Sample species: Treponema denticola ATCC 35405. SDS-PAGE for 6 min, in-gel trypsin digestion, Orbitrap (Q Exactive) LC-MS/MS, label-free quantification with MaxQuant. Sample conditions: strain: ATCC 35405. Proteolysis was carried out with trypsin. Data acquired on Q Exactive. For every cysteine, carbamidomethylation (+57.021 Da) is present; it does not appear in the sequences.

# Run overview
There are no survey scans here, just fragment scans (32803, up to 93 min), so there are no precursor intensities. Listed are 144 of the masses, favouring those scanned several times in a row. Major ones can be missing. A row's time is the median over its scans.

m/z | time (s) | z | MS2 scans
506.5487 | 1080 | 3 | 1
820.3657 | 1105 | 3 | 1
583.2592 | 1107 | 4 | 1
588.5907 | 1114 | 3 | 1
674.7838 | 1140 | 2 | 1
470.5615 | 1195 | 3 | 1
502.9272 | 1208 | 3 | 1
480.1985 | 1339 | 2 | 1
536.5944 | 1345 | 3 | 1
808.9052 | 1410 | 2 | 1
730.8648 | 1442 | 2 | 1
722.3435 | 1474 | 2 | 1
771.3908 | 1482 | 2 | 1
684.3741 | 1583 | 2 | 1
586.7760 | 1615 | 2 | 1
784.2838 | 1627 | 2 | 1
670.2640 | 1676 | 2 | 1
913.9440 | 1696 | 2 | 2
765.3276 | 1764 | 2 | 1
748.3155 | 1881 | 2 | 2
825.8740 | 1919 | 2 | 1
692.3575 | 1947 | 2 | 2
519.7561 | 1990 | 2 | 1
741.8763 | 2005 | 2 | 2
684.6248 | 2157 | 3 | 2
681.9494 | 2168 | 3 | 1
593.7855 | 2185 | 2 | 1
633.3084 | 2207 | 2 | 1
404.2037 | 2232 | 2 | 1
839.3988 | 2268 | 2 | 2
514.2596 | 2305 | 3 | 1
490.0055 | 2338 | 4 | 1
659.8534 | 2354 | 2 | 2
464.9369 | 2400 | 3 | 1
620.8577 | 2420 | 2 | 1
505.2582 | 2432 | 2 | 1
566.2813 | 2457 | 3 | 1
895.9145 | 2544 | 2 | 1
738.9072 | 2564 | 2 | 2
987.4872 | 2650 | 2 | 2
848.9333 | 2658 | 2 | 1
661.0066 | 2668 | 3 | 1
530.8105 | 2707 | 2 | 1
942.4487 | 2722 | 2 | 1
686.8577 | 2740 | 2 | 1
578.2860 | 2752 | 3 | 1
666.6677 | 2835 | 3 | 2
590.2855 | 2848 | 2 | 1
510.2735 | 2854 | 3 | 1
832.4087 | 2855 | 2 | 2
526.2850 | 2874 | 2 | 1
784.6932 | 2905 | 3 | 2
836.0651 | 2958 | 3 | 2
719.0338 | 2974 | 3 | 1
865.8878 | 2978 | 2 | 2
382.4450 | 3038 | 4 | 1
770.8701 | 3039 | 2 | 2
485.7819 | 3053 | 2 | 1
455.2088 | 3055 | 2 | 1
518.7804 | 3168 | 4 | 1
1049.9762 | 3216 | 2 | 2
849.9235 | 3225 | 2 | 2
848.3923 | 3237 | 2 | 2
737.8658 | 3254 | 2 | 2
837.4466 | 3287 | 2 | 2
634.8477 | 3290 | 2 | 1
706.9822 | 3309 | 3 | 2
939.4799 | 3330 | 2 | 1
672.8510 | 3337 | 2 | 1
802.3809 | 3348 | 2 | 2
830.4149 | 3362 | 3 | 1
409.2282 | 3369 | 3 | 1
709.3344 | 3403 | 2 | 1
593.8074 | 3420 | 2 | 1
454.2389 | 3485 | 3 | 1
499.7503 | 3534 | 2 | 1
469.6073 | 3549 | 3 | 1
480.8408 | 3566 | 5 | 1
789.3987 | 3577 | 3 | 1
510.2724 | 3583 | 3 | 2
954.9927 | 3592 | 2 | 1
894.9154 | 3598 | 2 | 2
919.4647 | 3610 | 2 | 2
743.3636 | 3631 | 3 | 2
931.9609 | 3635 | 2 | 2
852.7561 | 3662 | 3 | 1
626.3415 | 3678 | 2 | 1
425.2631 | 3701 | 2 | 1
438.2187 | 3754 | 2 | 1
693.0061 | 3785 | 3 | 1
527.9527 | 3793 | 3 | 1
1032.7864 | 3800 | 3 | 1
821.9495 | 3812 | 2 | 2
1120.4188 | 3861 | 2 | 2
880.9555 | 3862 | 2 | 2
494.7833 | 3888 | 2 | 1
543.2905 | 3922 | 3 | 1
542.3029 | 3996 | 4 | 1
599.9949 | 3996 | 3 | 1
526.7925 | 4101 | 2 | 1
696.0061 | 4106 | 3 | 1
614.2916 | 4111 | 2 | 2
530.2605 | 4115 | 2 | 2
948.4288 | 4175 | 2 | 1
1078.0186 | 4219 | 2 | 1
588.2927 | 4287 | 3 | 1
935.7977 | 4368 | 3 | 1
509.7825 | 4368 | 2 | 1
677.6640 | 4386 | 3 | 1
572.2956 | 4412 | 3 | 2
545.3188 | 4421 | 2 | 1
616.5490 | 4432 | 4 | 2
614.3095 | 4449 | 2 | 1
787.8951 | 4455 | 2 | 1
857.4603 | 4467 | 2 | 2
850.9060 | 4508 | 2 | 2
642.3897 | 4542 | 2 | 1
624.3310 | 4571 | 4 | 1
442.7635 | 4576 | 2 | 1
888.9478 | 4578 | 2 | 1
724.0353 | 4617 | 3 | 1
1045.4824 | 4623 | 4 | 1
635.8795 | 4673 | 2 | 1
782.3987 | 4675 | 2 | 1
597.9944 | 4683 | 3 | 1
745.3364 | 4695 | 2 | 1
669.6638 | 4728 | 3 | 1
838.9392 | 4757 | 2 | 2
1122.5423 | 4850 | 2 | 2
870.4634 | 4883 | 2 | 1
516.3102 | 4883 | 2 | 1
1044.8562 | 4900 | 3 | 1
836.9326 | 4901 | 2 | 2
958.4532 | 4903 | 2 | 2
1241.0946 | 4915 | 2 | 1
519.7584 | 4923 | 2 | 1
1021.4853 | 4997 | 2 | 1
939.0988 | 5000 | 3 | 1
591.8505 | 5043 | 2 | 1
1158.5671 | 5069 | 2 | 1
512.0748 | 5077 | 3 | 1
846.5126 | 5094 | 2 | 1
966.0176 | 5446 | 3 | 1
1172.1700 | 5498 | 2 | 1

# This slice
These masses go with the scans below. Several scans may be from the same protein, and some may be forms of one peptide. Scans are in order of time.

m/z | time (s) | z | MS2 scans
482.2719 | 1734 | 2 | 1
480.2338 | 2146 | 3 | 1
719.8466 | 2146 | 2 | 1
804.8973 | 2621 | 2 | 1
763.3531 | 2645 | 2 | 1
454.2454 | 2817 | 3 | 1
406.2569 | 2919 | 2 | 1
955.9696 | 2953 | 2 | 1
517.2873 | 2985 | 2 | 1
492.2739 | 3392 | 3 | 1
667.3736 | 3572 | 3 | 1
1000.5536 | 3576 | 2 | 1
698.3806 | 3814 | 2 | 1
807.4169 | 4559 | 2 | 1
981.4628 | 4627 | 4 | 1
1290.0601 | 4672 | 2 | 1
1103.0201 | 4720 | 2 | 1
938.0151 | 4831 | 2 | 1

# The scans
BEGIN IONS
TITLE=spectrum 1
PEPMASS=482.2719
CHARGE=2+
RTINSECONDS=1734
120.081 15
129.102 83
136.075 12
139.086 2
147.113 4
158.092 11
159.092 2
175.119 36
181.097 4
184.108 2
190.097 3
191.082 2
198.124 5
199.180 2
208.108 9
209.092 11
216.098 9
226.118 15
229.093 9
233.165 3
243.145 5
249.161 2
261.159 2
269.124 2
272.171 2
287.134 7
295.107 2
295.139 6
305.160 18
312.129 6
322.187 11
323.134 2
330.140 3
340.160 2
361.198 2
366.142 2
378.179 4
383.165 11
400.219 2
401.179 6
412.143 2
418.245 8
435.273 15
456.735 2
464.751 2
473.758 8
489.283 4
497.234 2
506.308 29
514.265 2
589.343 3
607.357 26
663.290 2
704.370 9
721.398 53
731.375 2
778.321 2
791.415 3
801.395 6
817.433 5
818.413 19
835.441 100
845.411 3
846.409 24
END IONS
Interpreted peaks: 835.44 = y7 | 721.40 = y6 | 175.12 = y1 | 506.31 = y4 | 607.36 = y5 | 818.41 = y7-NH3 | 305.16 = y2-NH3 | 435.27 = y3 | 226.12 = b2-NH3 | 120.08 = immonium F | 322.19 = y2 | 158.09 = y1-NH3 | 216.10 = internal NT | 229.09 = internal NN | 704.37 = y6-NH3 | 473.76 = p-NH3++ | 418.25 = y3-NH3 | 287.13 = internal NTA | 312.13 = internal NNT-H2O | 401.18 = internal NNTA | 243.15 = b2 | 817.43 = y7-H2O | 489.28 = y4-NH3 | 589.34 = y5-H2O | 233.17 = internal LF-CO | 330.14 = internal NNT | 400.22 = internal NTAL | 261.16 = internal LF | 340.16 = b3-NH3 | 269.12 = internal NTA-H2O
Proposed peptide: KNNTALFR (0.99)

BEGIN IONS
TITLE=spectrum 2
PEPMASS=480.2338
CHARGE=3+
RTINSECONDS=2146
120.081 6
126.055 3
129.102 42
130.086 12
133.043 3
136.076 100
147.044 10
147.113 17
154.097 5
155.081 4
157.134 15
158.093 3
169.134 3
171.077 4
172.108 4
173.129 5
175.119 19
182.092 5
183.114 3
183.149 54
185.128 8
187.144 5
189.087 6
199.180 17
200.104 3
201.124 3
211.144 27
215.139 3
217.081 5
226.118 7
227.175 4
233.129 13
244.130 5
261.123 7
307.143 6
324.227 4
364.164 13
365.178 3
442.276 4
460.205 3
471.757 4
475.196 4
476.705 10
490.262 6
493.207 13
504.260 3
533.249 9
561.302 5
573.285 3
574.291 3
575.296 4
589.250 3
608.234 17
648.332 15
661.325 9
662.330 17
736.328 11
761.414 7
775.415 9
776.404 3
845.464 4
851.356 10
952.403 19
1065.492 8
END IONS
Interpreted peaks: 136.08 = immonium Y | 183.15 = internal PI-CO | 129.10 = y1-H2O | 211.14 = internal PI | 952.40 = y8 | 147.11 = y1 | 199.18 = internal II-CO | 608.23 = y5 | 493.21 = y4 | 233.13 = a2 | 364.16 = y3 | 130.09 = y1-NH3 | 736.33 = y6 | 851.36 = y7 | 476.71 = y8++ | 533.25 = y9++ | 1065.49 = y9 | 261.12 = b2 | 189.09 = internal TD-CO | 307.14 = y2 | 217.08 = internal TD | 187.14 = internal IT-CO | 244.13 = internal DK | 475.20 = y4-H2O | 227.18 = internal II | 324.23 = internal PII | 215.14 = internal IT | 460.21 = internal TDKD | 133.04 = immonium C(cam)
Proposed peptide: YPIITDKDEGCK (0.99)

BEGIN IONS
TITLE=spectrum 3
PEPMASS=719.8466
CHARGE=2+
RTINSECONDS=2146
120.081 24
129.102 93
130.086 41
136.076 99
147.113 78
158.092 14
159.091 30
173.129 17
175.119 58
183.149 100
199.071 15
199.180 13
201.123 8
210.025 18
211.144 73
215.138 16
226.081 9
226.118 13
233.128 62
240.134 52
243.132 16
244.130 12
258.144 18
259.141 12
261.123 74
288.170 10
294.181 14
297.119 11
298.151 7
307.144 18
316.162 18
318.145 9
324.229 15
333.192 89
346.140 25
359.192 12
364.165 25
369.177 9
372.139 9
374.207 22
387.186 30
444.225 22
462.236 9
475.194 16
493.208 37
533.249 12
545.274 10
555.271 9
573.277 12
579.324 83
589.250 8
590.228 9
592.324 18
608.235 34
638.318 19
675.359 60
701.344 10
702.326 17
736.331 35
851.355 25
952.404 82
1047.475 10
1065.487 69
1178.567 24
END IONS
The same neutral mass as scan 2, at another charge and at about the same time. Recurring here: scan 2's y3, y4, y5, y6, y7, y8, y9 and y9++.
Interpreted peaks: 183.15 = internal PI-CO | 136.08 = immonium Y | 129.10 = y1-H2O | 952.40 = y8 | 147.11 = y1 | 261.12 = b2 | 211.14 = internal PI | 1065.49 = y9 | 233.13 = a2 | 130.09 = y1-NH3 | 493.21 = y4 | 736.33 = y6 | 608.24 = y5 | 851.36 = y7 | 364.17 = y3 | 1178.57 = y10 | 374.21 = b3 | 638.32 = y11++ | 307.14 = y2 | 215.14 = internal IT | 475.19 = y4-H2O | 324.23 = internal PII | 244.13 = internal DK | 533.25 = y9++ | 1047.48 = y9-H2O | 590.23 = y5-H2O
Proposed peptide: YPIITDKDEGCK (0.99)

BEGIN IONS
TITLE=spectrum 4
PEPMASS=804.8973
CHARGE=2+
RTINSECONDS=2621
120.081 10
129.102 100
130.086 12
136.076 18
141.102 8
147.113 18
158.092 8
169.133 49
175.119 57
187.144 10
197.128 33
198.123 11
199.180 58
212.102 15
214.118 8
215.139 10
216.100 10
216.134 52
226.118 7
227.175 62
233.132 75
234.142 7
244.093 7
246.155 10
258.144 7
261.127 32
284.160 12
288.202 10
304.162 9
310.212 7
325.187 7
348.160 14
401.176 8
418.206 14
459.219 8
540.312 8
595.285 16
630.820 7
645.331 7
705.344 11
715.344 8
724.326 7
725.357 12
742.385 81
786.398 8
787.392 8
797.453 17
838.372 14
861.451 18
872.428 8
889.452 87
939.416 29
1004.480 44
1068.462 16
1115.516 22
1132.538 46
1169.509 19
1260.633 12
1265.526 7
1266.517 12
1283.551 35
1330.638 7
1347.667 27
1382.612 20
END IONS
Interpreted peaks: 227.18 = b2 | 199.18 = a2 | 175.12 = y1 | 1283.55 = y10 | 939.42 = y7 | 1382.61 = y11 | 1169.51 = y9 | 136.08 = immonium Y | 1068.46 = y8 | 595.29 = y4 | 838.37 = y6 | 1266.52 = y10-NH3 | 304.16 = y2 | 158.09 = y1-NH3 | 724.33 = y5
Proposed peptide: ILVNTETNEYQER (0.99)
Likely co-fragmented peptide: M[Oxidation]ISKQDFPNINER (2+), giving 261.13 = b2 | 348.16 = b3 | 418.21 = y3 | 645.33 = y5 | 742.39 = y6 | 889.45 = y7 | 1004.48 = y8 | 1132.54 = y9 | 1260.63 = y10 | 1347.67 = y11

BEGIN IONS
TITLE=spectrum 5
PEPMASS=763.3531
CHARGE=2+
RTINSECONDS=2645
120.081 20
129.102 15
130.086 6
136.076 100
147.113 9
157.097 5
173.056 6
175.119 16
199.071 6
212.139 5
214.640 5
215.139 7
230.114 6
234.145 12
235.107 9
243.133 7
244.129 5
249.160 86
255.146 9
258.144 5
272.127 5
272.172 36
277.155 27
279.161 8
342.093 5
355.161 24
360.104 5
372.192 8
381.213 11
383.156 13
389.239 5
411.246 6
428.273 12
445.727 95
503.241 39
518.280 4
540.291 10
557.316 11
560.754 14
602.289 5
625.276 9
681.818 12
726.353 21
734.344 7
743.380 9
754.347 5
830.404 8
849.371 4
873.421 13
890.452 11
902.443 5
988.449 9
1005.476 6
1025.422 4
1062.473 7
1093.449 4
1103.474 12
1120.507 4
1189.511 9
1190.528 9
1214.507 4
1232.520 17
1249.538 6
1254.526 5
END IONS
Interpreted peaks: 136.08 = immonium Y | 445.73 = y7++ | 249.16 = a2 | 503.24 = y8++ | 272.17 = y2 | 277.16 = b2 | 726.35 = y6-NH3 | 120.08 = immonium F | 1232.52 = y10-NH3 | 175.12 = y1 | 560.75 = y9++ | 873.42 = y7-NH3 | 681.82 = y11++ | 1103.47 = y9-NH3 | 428.27 = y3 | 557.32 = y4 | 890.45 = y7 | 540.29 = y4-NH3 | 625.28 = y10++ | 743.38 = y6 | 988.45 = y8-NH3 | 255.15 = y2-NH3 | 372.19 = y6++ | 215.14 = internal LE-CO | 243.13 = internal LE | 1005.48 = y8 | 1249.54 = y10 | 411.25 = y3-NH3 | 754.35 = p-H2O++ | 360.10 = internal EDD | 342.09 = internal EDD-H2O | 1254.53 = b10 | 1120.51 = y9
Proposed peptide: YLEDDFGEERPR (0.99)

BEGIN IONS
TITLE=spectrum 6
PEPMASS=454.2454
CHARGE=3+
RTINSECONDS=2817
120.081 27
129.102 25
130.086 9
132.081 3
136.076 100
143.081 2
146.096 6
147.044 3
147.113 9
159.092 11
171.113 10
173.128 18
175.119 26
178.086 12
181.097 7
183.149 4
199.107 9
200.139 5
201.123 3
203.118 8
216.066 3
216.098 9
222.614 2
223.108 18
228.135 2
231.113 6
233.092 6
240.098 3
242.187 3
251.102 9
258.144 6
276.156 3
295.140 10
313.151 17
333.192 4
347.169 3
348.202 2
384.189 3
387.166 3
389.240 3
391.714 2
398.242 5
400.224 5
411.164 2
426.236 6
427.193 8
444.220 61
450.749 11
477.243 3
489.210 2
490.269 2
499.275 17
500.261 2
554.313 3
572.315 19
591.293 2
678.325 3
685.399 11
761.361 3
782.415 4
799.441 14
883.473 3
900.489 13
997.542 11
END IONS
Interpreted peaks: 136.08 = immonium Y | 444.22 = y4 | 175.12 = y1 | 572.32 = y5 | 223.11 = a2 | 173.13 = internal SL-CO | 313.15 = internal PTN | 499.28 = y9++ | 799.44 = y7 | 900.49 = y8 | 685.40 = y6 | 997.54 = y9 | 450.75 = y8++ | 171.11 = internal PT-CO | 295.14 = internal PTN-H2O | 251.10 = b2 | 216.10 = internal TN | 199.11 = internal PT | 427.19 = y4-NH3 | 181.10 = internal PT-H2O | 426.24 = internal LPTN | 233.09 = b2-H2O | 400.22 = y7++ | 200.14 = internal NL-CO | 782.42 = y7-NH3 | 347.17 = y3 | 242.19 = internal LK | 201.12 = internal SL | 391.71 = y7-NH3++ | 490.27 = y9-H2O++ | 228.14 = internal NL | 222.61 = y4++
Proposed peptide: YSLPTNLKPGDR (0.99)

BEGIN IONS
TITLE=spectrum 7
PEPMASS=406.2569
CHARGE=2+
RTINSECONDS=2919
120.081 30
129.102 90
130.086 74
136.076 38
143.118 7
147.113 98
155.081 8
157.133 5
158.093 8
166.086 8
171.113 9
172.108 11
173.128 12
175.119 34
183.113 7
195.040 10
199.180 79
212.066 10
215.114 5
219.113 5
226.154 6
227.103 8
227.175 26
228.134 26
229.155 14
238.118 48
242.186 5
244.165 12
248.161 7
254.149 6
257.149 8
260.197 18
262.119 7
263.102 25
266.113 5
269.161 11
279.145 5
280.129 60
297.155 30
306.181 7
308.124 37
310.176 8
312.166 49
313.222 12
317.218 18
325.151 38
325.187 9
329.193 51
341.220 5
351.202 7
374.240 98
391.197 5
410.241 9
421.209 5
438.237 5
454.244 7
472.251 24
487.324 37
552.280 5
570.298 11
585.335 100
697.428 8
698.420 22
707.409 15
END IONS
Interpreted peaks: 585.34 = y5 | 199.18 = a2 | 329.19 = y3 | 312.17 = y3-NH3 | 175.12 = y1 | 227.18 = b2 | 472.25 = y4 | 698.42 = y6 | 158.09 = y1-NH3 | 454.24 = y4-H2O | 215.11 = y2-NH3
Proposed peptide: IILE[Methyl]PGR (0.90)

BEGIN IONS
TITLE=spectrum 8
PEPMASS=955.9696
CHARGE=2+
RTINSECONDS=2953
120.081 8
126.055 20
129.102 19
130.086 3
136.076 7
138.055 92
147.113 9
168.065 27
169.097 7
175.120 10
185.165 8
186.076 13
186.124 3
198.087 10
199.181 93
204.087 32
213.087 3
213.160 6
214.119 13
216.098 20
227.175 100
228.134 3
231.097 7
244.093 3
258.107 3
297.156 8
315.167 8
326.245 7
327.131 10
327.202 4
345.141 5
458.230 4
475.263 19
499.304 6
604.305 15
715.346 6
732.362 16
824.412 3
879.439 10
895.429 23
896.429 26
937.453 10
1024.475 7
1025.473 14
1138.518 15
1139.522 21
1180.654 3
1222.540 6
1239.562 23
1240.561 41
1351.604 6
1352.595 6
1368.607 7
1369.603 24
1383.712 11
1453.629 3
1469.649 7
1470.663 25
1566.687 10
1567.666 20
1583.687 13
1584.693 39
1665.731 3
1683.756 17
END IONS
Interpreted peaks: 227.18 = b2 | 199.18 = a2 | 1240.56 = y10 iso1 | 1584.69 = y13 iso1 | 896.43 = y7 iso1 | 1470.66 = y12 iso1 | 1369.60 = y11 iso1 | 895.43 = y7 | 1239.56 = y10 | 1139.52 = y9 iso1 | 475.26 = y4 | 732.36 = y6 | 604.31 = y5 | 1138.52 = y9 | 1025.47 = y8 iso1 | 1583.69 = y13 | 327.13 = internal NTE-H2O | 1566.69 = y13-NH3 | 297.16 = internal VNT-H2O | 315.17 = internal VNT | 1368.61 = y11 | 326.25 = b3 | 1024.48 = y8 | 136.08 = immonium Y | 1469.65 = y12 | 1222.54 = y10-NH3 | 715.35 = y6-NH3 | 345.14 = internal NTE | 327.20 = internal LVN | 458.23 = y4-NH3 | 1665.73 = y14-NH3
Proposed peptide: ILVNTETNEYQERVNS at M+2 (0.75); else ILVN[Deamidated]TETNEYQERVNS at M+1 (0.25)

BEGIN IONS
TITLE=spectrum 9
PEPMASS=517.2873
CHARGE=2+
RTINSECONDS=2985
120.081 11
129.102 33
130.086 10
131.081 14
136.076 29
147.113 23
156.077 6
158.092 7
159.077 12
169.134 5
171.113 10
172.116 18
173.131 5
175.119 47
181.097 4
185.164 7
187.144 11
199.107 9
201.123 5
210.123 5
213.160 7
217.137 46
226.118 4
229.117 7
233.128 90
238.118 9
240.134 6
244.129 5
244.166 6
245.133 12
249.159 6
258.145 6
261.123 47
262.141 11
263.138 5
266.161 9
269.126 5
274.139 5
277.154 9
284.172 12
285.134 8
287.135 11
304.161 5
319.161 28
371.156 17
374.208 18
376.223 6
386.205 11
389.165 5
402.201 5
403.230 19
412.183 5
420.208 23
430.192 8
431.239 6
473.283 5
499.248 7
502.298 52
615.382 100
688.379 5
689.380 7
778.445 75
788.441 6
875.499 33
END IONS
Interpreted peaks: 615.38 = y5 | 233.13 = internal PY-CO | 778.45 = y6 | 502.30 = y4 | 261.12 = internal PY | 175.12 = y1 | 875.50 = y7 | 136.08 = immonium Y | 403.23 = y3 | 374.21 = internal PYL | 131.08 = a2 | 159.08 = b2 | 386.21 = y3-NH3 | 287.14 = y2-NH3 | 171.11 = internal TP-CO | 277.15 = internal YL | 238.12 = b3-H2O | 199.11 = internal TP | 229.12 = internal VE | 213.16 = internal LV | 185.16 = internal LV-CO | 158.09 = y1-NH3 | 249.16 = internal YL-CO | 376.22 = internal YLV | 201.12 = internal VE-CO | 304.16 = y2 | 181.10 = internal TP-H2O
Proposed peptide: GTPYLVVER (0.99)

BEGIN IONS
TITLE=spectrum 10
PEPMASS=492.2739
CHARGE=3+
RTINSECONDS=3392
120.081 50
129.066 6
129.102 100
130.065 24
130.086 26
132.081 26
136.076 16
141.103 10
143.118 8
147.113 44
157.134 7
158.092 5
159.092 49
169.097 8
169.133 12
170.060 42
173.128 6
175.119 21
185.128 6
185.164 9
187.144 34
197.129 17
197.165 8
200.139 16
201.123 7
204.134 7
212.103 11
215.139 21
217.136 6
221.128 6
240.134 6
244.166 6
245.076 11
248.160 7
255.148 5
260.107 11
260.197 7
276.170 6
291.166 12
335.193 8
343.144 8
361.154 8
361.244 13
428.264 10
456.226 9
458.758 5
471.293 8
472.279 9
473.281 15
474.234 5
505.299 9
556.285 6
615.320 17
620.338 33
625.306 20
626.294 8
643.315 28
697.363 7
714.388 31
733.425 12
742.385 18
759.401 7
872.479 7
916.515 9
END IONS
Interpreted peaks: 129.10 = y1-H2O | 147.11 = y1 | 620.34 = y5 | 714.39 = a7 | 643.32 = b6 | 130.09 = y1-NH3 | 625.31 = b6-H2O | 742.39 = b7 | 615.32 = a6 | 200.14 = a2 | 361.24 = y3 | 733.43 = y6 | 472.28 = y4-NH3 | 343.14 = internal MQT-H2O | 361.15 = internal MQT | 471.29 = y4-H2O | 626.29 = b6-NH3 | 260.20 = y2 | 556.29 = b5 | 474.23 = internal LMQT
Proposed peptide: NLRDGSVLMQTIK (0.99)

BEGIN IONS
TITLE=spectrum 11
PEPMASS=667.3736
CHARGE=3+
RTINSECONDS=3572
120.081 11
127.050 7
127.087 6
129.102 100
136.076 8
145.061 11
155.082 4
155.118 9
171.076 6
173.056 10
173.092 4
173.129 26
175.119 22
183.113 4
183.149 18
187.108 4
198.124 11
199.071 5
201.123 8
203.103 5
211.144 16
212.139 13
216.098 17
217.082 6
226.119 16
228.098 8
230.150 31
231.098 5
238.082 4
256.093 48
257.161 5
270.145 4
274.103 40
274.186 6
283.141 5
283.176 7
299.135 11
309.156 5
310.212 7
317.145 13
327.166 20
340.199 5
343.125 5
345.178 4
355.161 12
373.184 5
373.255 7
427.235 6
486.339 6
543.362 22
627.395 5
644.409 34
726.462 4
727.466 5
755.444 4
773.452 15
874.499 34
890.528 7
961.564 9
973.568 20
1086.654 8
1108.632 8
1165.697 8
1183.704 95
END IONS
Interpreted peaks: 1183.70 = y11 | 256.09 = b3-H2O | 274.10 = b3 | 874.50 = y8 | 644.41 = y6 | 230.15 = internal TK | 173.13 = internal TV-CO | 543.36 = y5 | 175.12 = y1 | 973.57 = y9 | 183.15 = internal PI-CO | 216.10 = internal SGA | 211.14 = internal PI | 773.45 = y7 | 212.14 = internal TK-H2O | 317.15 = internal SGAT | 355.16 = b4-H2O | 145.06 = a2 | 173.06 = b2 | 201.12 = internal TV | 1086.65 = y10 | 1165.70 = y11-H2O | 310.21 = internal PIV | 373.26 = y3 | 217.08 = internal DT | 486.34 = y4 | 274.19 = y2 | 199.07 = internal DT-H2O | 203.10 = internal TE-CO | 231.10 = internal TE | 257.16 = y2-NH3 | 155.08 = internal AT-H2O | 345.18 = internal TVSG | 755.44 = y7-H2O | 173.09 = internal AT | 187.11 = internal VS | 183.11 = internal TV-H2O
Proposed peptide: GDTVSGATKPIVTETGLVVR (0.99)

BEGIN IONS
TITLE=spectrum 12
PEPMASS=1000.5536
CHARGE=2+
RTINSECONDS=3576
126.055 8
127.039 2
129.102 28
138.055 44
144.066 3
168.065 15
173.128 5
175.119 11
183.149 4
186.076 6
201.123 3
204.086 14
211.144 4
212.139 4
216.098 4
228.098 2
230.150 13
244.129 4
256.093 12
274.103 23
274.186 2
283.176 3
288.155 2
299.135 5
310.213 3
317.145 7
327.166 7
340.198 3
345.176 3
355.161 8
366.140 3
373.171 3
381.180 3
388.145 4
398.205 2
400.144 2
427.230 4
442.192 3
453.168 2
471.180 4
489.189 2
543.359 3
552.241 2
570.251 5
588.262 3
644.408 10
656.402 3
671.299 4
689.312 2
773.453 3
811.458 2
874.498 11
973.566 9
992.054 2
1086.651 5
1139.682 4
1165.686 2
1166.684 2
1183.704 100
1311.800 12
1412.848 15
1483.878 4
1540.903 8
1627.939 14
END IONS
The same neutral mass as scan 11, at another charge and at about the same time. Shared peaks include scan 11's y2, y5, y6, y7, y8, y9, y10 and y11.
Interpreted peaks: 1183.70 = y11 | 274.10 = b3 | 1412.85 = y13 | 1627.94 = y16 | 230.15 = internal TK | 256.09 = b3-H2O | 1311.80 = y12 | 175.12 = y1 | 874.50 = y8 | 644.41 = y6 | 973.57 = y9 | 1540.90 = y15 | 355.16 = b4-H2O | 317.15 = internal SGAT | 1086.65 = y10 | 173.13 = internal TV-CO | 570.25 = b7-H2O | 216.10 = internal SGA | 211.14 = internal PI | 1483.88 = y14 | 212.14 = internal TK-H2O | 244.13 = internal VSG | 183.15 = internal PI-CO | 671.30 = b8-H2O | 442.19 = b5-H2O | 543.36 = y5 | 588.26 = b7 | 773.45 = y7 | 345.18 = a4 | 201.12 = internal TV | 373.17 = b4 | 310.21 = internal PIV | 656.40 = y12++ | 1166.68 = y11-NH3 | 1165.69 = y11-H2O | 274.19 = y2 | 288.16 = internal TVS | 689.31 = b8
Proposed peptide: GDTVSGATKPIVTETGLVVR (0.99)

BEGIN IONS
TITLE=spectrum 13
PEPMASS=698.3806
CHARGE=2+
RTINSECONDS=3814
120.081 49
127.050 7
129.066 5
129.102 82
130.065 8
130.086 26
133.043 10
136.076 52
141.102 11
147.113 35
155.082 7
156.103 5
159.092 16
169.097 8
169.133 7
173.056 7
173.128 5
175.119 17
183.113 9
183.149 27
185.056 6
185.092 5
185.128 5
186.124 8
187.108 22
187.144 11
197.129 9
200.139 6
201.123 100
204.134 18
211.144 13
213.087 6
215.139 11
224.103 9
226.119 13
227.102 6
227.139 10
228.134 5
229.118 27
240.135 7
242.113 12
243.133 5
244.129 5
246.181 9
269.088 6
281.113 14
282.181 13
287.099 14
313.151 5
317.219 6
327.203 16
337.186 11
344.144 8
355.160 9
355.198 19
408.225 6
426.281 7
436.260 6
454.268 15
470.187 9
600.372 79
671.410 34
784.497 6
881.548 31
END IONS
Interpreted peaks: 201.12 = a2 | 129.10 = y1-H2O | 600.37 = y6 | 147.11 = y1 | 671.41 = y7 | 881.55 = y9 | 229.12 = b2 | 130.09 = y1-NH3 | 355.20 = internal PGSI | 327.20 = y7-H2O++ | 454.27 = internal PGSIV | 287.10 = internal DGN | 282.18 = internal PIA | 226.12 = internal APG | 242.11 = internal PGS | 224.10 = internal PGS-H2O | 246.18 = y2 | 344.14 = b3 | 784.50 = y8 | 313.15 = internal APGS
Proposed peptide: DIDGNPIAPGSIVK (0.99)

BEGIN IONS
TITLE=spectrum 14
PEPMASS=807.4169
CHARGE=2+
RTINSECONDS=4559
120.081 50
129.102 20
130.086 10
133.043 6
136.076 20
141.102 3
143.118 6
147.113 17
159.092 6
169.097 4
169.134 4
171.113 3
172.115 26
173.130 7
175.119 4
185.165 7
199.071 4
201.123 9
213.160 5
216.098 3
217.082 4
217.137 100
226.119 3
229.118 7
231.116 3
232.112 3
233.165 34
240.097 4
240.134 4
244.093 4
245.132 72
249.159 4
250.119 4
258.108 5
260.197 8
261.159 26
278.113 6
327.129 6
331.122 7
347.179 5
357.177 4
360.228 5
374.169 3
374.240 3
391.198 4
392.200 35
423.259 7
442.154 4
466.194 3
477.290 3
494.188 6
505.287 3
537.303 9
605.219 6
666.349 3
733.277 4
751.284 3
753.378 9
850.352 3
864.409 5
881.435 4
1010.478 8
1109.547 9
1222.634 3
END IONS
Interpreted peaks: 217.14 = a2 | 245.13 = b2 | 120.08 = immonium F | 392.20 = b3 | 233.17 = internal IF-CO | 261.16 = internal IF | 129.10 = y1-H2O | 136.08 = immonium Y | 147.11 = y1 | 130.09 = y1-NH3 | 537.30 = y4 | 1109.55 = y9 | 753.38 = y6 | 201.12 = internal VE-CO | 1010.48 = y8 | 260.20 = y2 | 331.12 = internal SEN | 423.26 = y3 | 229.12 = internal VE | 185.17 = internal IV-CO | 278.11 = internal NY | 494.19 = internal SENY | 213.16 = internal IV | 258.11 = internal EQ | 864.41 = y7-NH3 | 360.23 = internal FIV | 244.09 = internal EN | 217.08 = internal SE | 199.07 = internal SE-H2O | 357.18 = internal VEQ | 250.12 = internal NY-CO | 240.10 = internal EQ-H2O | 881.44 = y7 | 391.20 = internal NYI | 666.35 = y5 | 505.29 = b4 | 477.29 = a4 | 216.10 = internal QS | 1222.63 = y10
Proposed peptide: MIFIVEQSENYIK (0.99)

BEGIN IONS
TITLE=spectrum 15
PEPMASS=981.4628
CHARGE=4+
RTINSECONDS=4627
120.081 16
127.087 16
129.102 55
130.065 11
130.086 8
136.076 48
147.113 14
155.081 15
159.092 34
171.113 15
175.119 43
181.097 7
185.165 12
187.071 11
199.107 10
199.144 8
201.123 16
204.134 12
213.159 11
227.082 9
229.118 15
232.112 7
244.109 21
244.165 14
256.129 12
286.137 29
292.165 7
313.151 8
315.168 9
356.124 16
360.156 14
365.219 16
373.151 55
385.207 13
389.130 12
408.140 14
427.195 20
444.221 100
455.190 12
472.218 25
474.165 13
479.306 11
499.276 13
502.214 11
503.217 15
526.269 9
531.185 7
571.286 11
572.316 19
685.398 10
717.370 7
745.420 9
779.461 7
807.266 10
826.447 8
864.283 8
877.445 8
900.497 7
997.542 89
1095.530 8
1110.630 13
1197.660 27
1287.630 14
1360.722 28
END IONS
Interpreted peaks: 444.22 = y4 | 997.54 = y9 | 373.15 = b3 | 136.08 = immonium Y | 175.12 = y1 | 159.09 = immonium W | 286.14 = internal GEV | 1360.72 = y12 | 1197.66 = y11 | 472.22 = b4 | 244.11 = b2 | 427.20 = y4-NH3 | 572.32 = y5 | 201.12 = internal SL | 127.09 = internal GP-CO | 229.12 = internal EV | 171.11 = internal PT-CO | 155.08 = internal GP | 360.16 = internal MDI | 408.14 = internal YED | 385.21 = internal GEVV | 499.28 = y9++ | 474.17 = internal PTCD | 1110.63 = y10 | 256.13 = internal GPT | 185.17 = internal VL-CO | 571.29 = b5 | 187.07 = internal GE | 213.16 = internal VL | 199.11 = internal PT | 685.40 = y6 | 199.14 = internal VV | 826.45 = y14++ | 1095.53 = y18++ | 313.15 = internal PTN | 181.10 = internal PT-H2O | 292.17 = internal YK | 900.50 = y8
Proposed peptide: WGEVVLAGPTCDSMDIMYEDYKYSLPTNLKPGDR at M+2 (0.90)

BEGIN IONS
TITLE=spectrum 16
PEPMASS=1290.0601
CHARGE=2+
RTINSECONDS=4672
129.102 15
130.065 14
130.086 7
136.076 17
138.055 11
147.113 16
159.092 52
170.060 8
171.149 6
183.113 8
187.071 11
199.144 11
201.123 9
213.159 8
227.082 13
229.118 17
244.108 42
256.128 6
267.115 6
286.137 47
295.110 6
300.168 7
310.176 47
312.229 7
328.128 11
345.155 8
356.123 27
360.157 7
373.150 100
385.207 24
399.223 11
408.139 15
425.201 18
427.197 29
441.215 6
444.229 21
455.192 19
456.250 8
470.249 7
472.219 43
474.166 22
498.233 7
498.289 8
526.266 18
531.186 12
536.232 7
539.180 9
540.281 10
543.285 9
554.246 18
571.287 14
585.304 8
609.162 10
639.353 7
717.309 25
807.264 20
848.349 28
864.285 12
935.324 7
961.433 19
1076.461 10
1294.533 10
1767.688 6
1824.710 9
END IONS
Interpreted peaks: 373.15 = b3 | 159.09 = immonium W | 286.14 = internal GEV | 310.18 = y2 | 472.22 = b4 | 244.11 = b2 | 848.35 = y6 | 717.31 = y5 | 385.21 = internal GEVV | 474.17 = internal PTCD | 961.43 = y7 | 425.20 = y3 | 554.25 = y4 | 229.12 = internal EV | 136.08 = immonium Y | 147.11 = y1 | 408.14 = internal YED | 129.10 = y1-H2O | 571.29 = b5 | 199.14 = internal VV | 187.07 = internal GE | 1076.46 = y8 | 1294.53 = y10 | 1824.71 = y15 | 539.18 = internal MYED | 201.12 = internal EV-CO | 345.16 = a3 | 213.16 = internal VL | 130.09 = y1-NH3 | 536.23 = y4-H2O | 312.23 = internal VVL | 360.16 = internal MDI | 171.15 = internal VV-CO | 267.12 = internal MY-CO | 295.11 = internal MY | 256.13 = internal GPT | 1767.69 = y14
Proposed peptide: WGEVVLAGPTCDSMDIMYEDYK (0.99)

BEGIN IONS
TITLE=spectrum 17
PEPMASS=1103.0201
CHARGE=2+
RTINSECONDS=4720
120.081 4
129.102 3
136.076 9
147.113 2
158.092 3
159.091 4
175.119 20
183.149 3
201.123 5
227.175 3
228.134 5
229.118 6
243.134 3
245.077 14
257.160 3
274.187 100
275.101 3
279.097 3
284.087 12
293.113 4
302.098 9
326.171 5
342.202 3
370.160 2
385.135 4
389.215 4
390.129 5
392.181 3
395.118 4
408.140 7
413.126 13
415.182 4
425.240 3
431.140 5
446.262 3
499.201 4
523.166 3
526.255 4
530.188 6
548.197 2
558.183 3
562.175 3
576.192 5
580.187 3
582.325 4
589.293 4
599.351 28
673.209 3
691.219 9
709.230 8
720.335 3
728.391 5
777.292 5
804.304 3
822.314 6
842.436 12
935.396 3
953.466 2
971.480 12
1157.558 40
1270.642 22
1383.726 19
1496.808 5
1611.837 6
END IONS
Interpreted peaks: 274.19 = y2 | 1157.56 = y9 | 599.35 = y5 | 1270.64 = y10 | 175.12 = y1 | 1383.73 = y11 | 245.08 = internal DE | 413.13 = b4-H2O | 971.48 = y8 | 284.09 = b3-H2O | 842.44 = y7 | 691.22 = b6-H2O | 302.10 = b3 | 136.08 = immonium Y | 709.23 = b6 | 408.14 = internal DEY | 822.31 = b7 | 229.12 = internal DI | 1611.84 = y13 | 326.17 = internal PID | 390.13 = internal DEY-H2O | 576.19 = b5-H2O | 1496.81 = y12 | 431.14 = b4 | 728.39 = y6 | 201.12 = internal DI-CO | 582.33 = y5-NH3 | 389.22 = y3 | 159.09 = immonium W | 293.11 = internal EY | 279.10 = internal YD | 342.20 = internal DIL | 392.18 = internal YDI | 227.18 = internal IL | 425.24 = internal PIDV | 804.30 = b7-H2O | 935.40 = b8 | 275.10 = internal EY-H2O | 257.16 = y2-NH3 | 158.09 = y1-NH3 | 523.17 = internal DEYD | 953.47 = y8-H2O
Proposed peptide: EGDEYDILIWENEPIDVR (0.99)

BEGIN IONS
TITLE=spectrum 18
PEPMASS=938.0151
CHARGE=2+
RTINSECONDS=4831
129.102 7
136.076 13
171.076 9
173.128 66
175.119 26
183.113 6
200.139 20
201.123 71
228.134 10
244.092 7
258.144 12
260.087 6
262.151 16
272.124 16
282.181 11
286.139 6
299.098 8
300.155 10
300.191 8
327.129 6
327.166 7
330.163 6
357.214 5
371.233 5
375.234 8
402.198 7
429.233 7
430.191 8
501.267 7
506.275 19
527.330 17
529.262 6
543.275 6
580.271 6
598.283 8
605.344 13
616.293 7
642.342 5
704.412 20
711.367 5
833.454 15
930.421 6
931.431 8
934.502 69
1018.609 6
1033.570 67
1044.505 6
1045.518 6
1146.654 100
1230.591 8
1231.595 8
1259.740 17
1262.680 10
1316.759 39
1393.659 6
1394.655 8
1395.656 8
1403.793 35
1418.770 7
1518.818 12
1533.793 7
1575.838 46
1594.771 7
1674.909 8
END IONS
Interpreted peaks: 1146.65 = y10 | 201.12 = b2 | 934.50 = y8 | 1033.57 = y9 | 173.13 = a2 | 1575.84 = y15 | 1316.76 = y12 | 1403.79 = y13 | 175.12 = y1 | 704.41 = y6 | 506.28 = y4 | 1259.74 = y11 | 272.12 = internal VGD | 262.15 = y2 | 833.45 = y7 | 605.34 = y5 | 1518.82 = y14 | 258.14 = internal SGI | 282.18 = b3-H2O | 300.19 = b3 | 375.23 = y3 | 1674.91 = y16 | 598.28 = b7-H2O | 616.29 = b7 | 429.23 = internal VTEV | 260.09 = internal GDS | 183.11 = b2-H2O | 357.21 = b4 | 711.37 = b8-H2O
Proposed peptide: SLVGDSGILVTEVVMISR (0.99)

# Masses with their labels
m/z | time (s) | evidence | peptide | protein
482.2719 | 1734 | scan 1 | KNNTALFR | ornithine decarboxylase (Q73NP3)
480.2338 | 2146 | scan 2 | YPIITDKDEGCK | ornithine decarboxylase (Q73NP3)
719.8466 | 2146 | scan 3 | YPIITDKDEGCK | ornithine decarboxylase (Q73NP3)
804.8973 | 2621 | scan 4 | ILVNTETNEYQER | efp
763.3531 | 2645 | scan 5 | YLEDDFGEERPR | ornithine decarboxylase (Q73NP3)
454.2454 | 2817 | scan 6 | YSLPTNLKPGDR | ornithine decarboxylase (Q73NP3)
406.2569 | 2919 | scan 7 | IILE[Methyl]PGR | ornithine decarboxylase (Q73NP3)
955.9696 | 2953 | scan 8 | ILVNTETNEYQERVNS at M+2 (uncertain) | efp
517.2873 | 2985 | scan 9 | GTPYLVVER | efp
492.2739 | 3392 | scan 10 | NLRDGSVLMQTIK | efp
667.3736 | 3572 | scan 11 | GDTVSGATKPIVTETGLVVR | efp
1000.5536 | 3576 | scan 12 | GDTVSGATKPIVTETGLVVR | efp
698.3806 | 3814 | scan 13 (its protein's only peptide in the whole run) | DIDGNPIAPGSIVK | rimO (rests on one peptide)
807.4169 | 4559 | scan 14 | MIFIVEQSENYIK | efp
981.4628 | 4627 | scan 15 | WGEVVLAGPTCDSMDIMYEDYKYSLPTNLKPGDR at M+2 | ornithine decarboxylase (Q73NP3)
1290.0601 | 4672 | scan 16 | WGEVVLAGPTCDSMDIMYEDYK | ornithine decarboxylase (Q73NP3)
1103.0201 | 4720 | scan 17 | EGDEYDILIWENEPIDVR | efp
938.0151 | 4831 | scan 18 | SLVGDSGILVTEVVMISR | ornithine decarboxylase (Q73NP3)

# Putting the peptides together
- Scans 1, 2, 3, 5, 6, 7, 15, 16 and 18: 8 peptides of ornithine decarboxylase (TDE_1109, Q73NP3). These scans cover residues 247-291, 313-324 and 326-359 of its 389 residues.
- Scans 4, 8, 9, 10, 11, 12, 14 and 17: 7 peptides of Elongation factor P (efp, Q73P31). These scans cover residues 17-25, 43-55, 107-124, 129-161 and 172-187 of its 187 residues.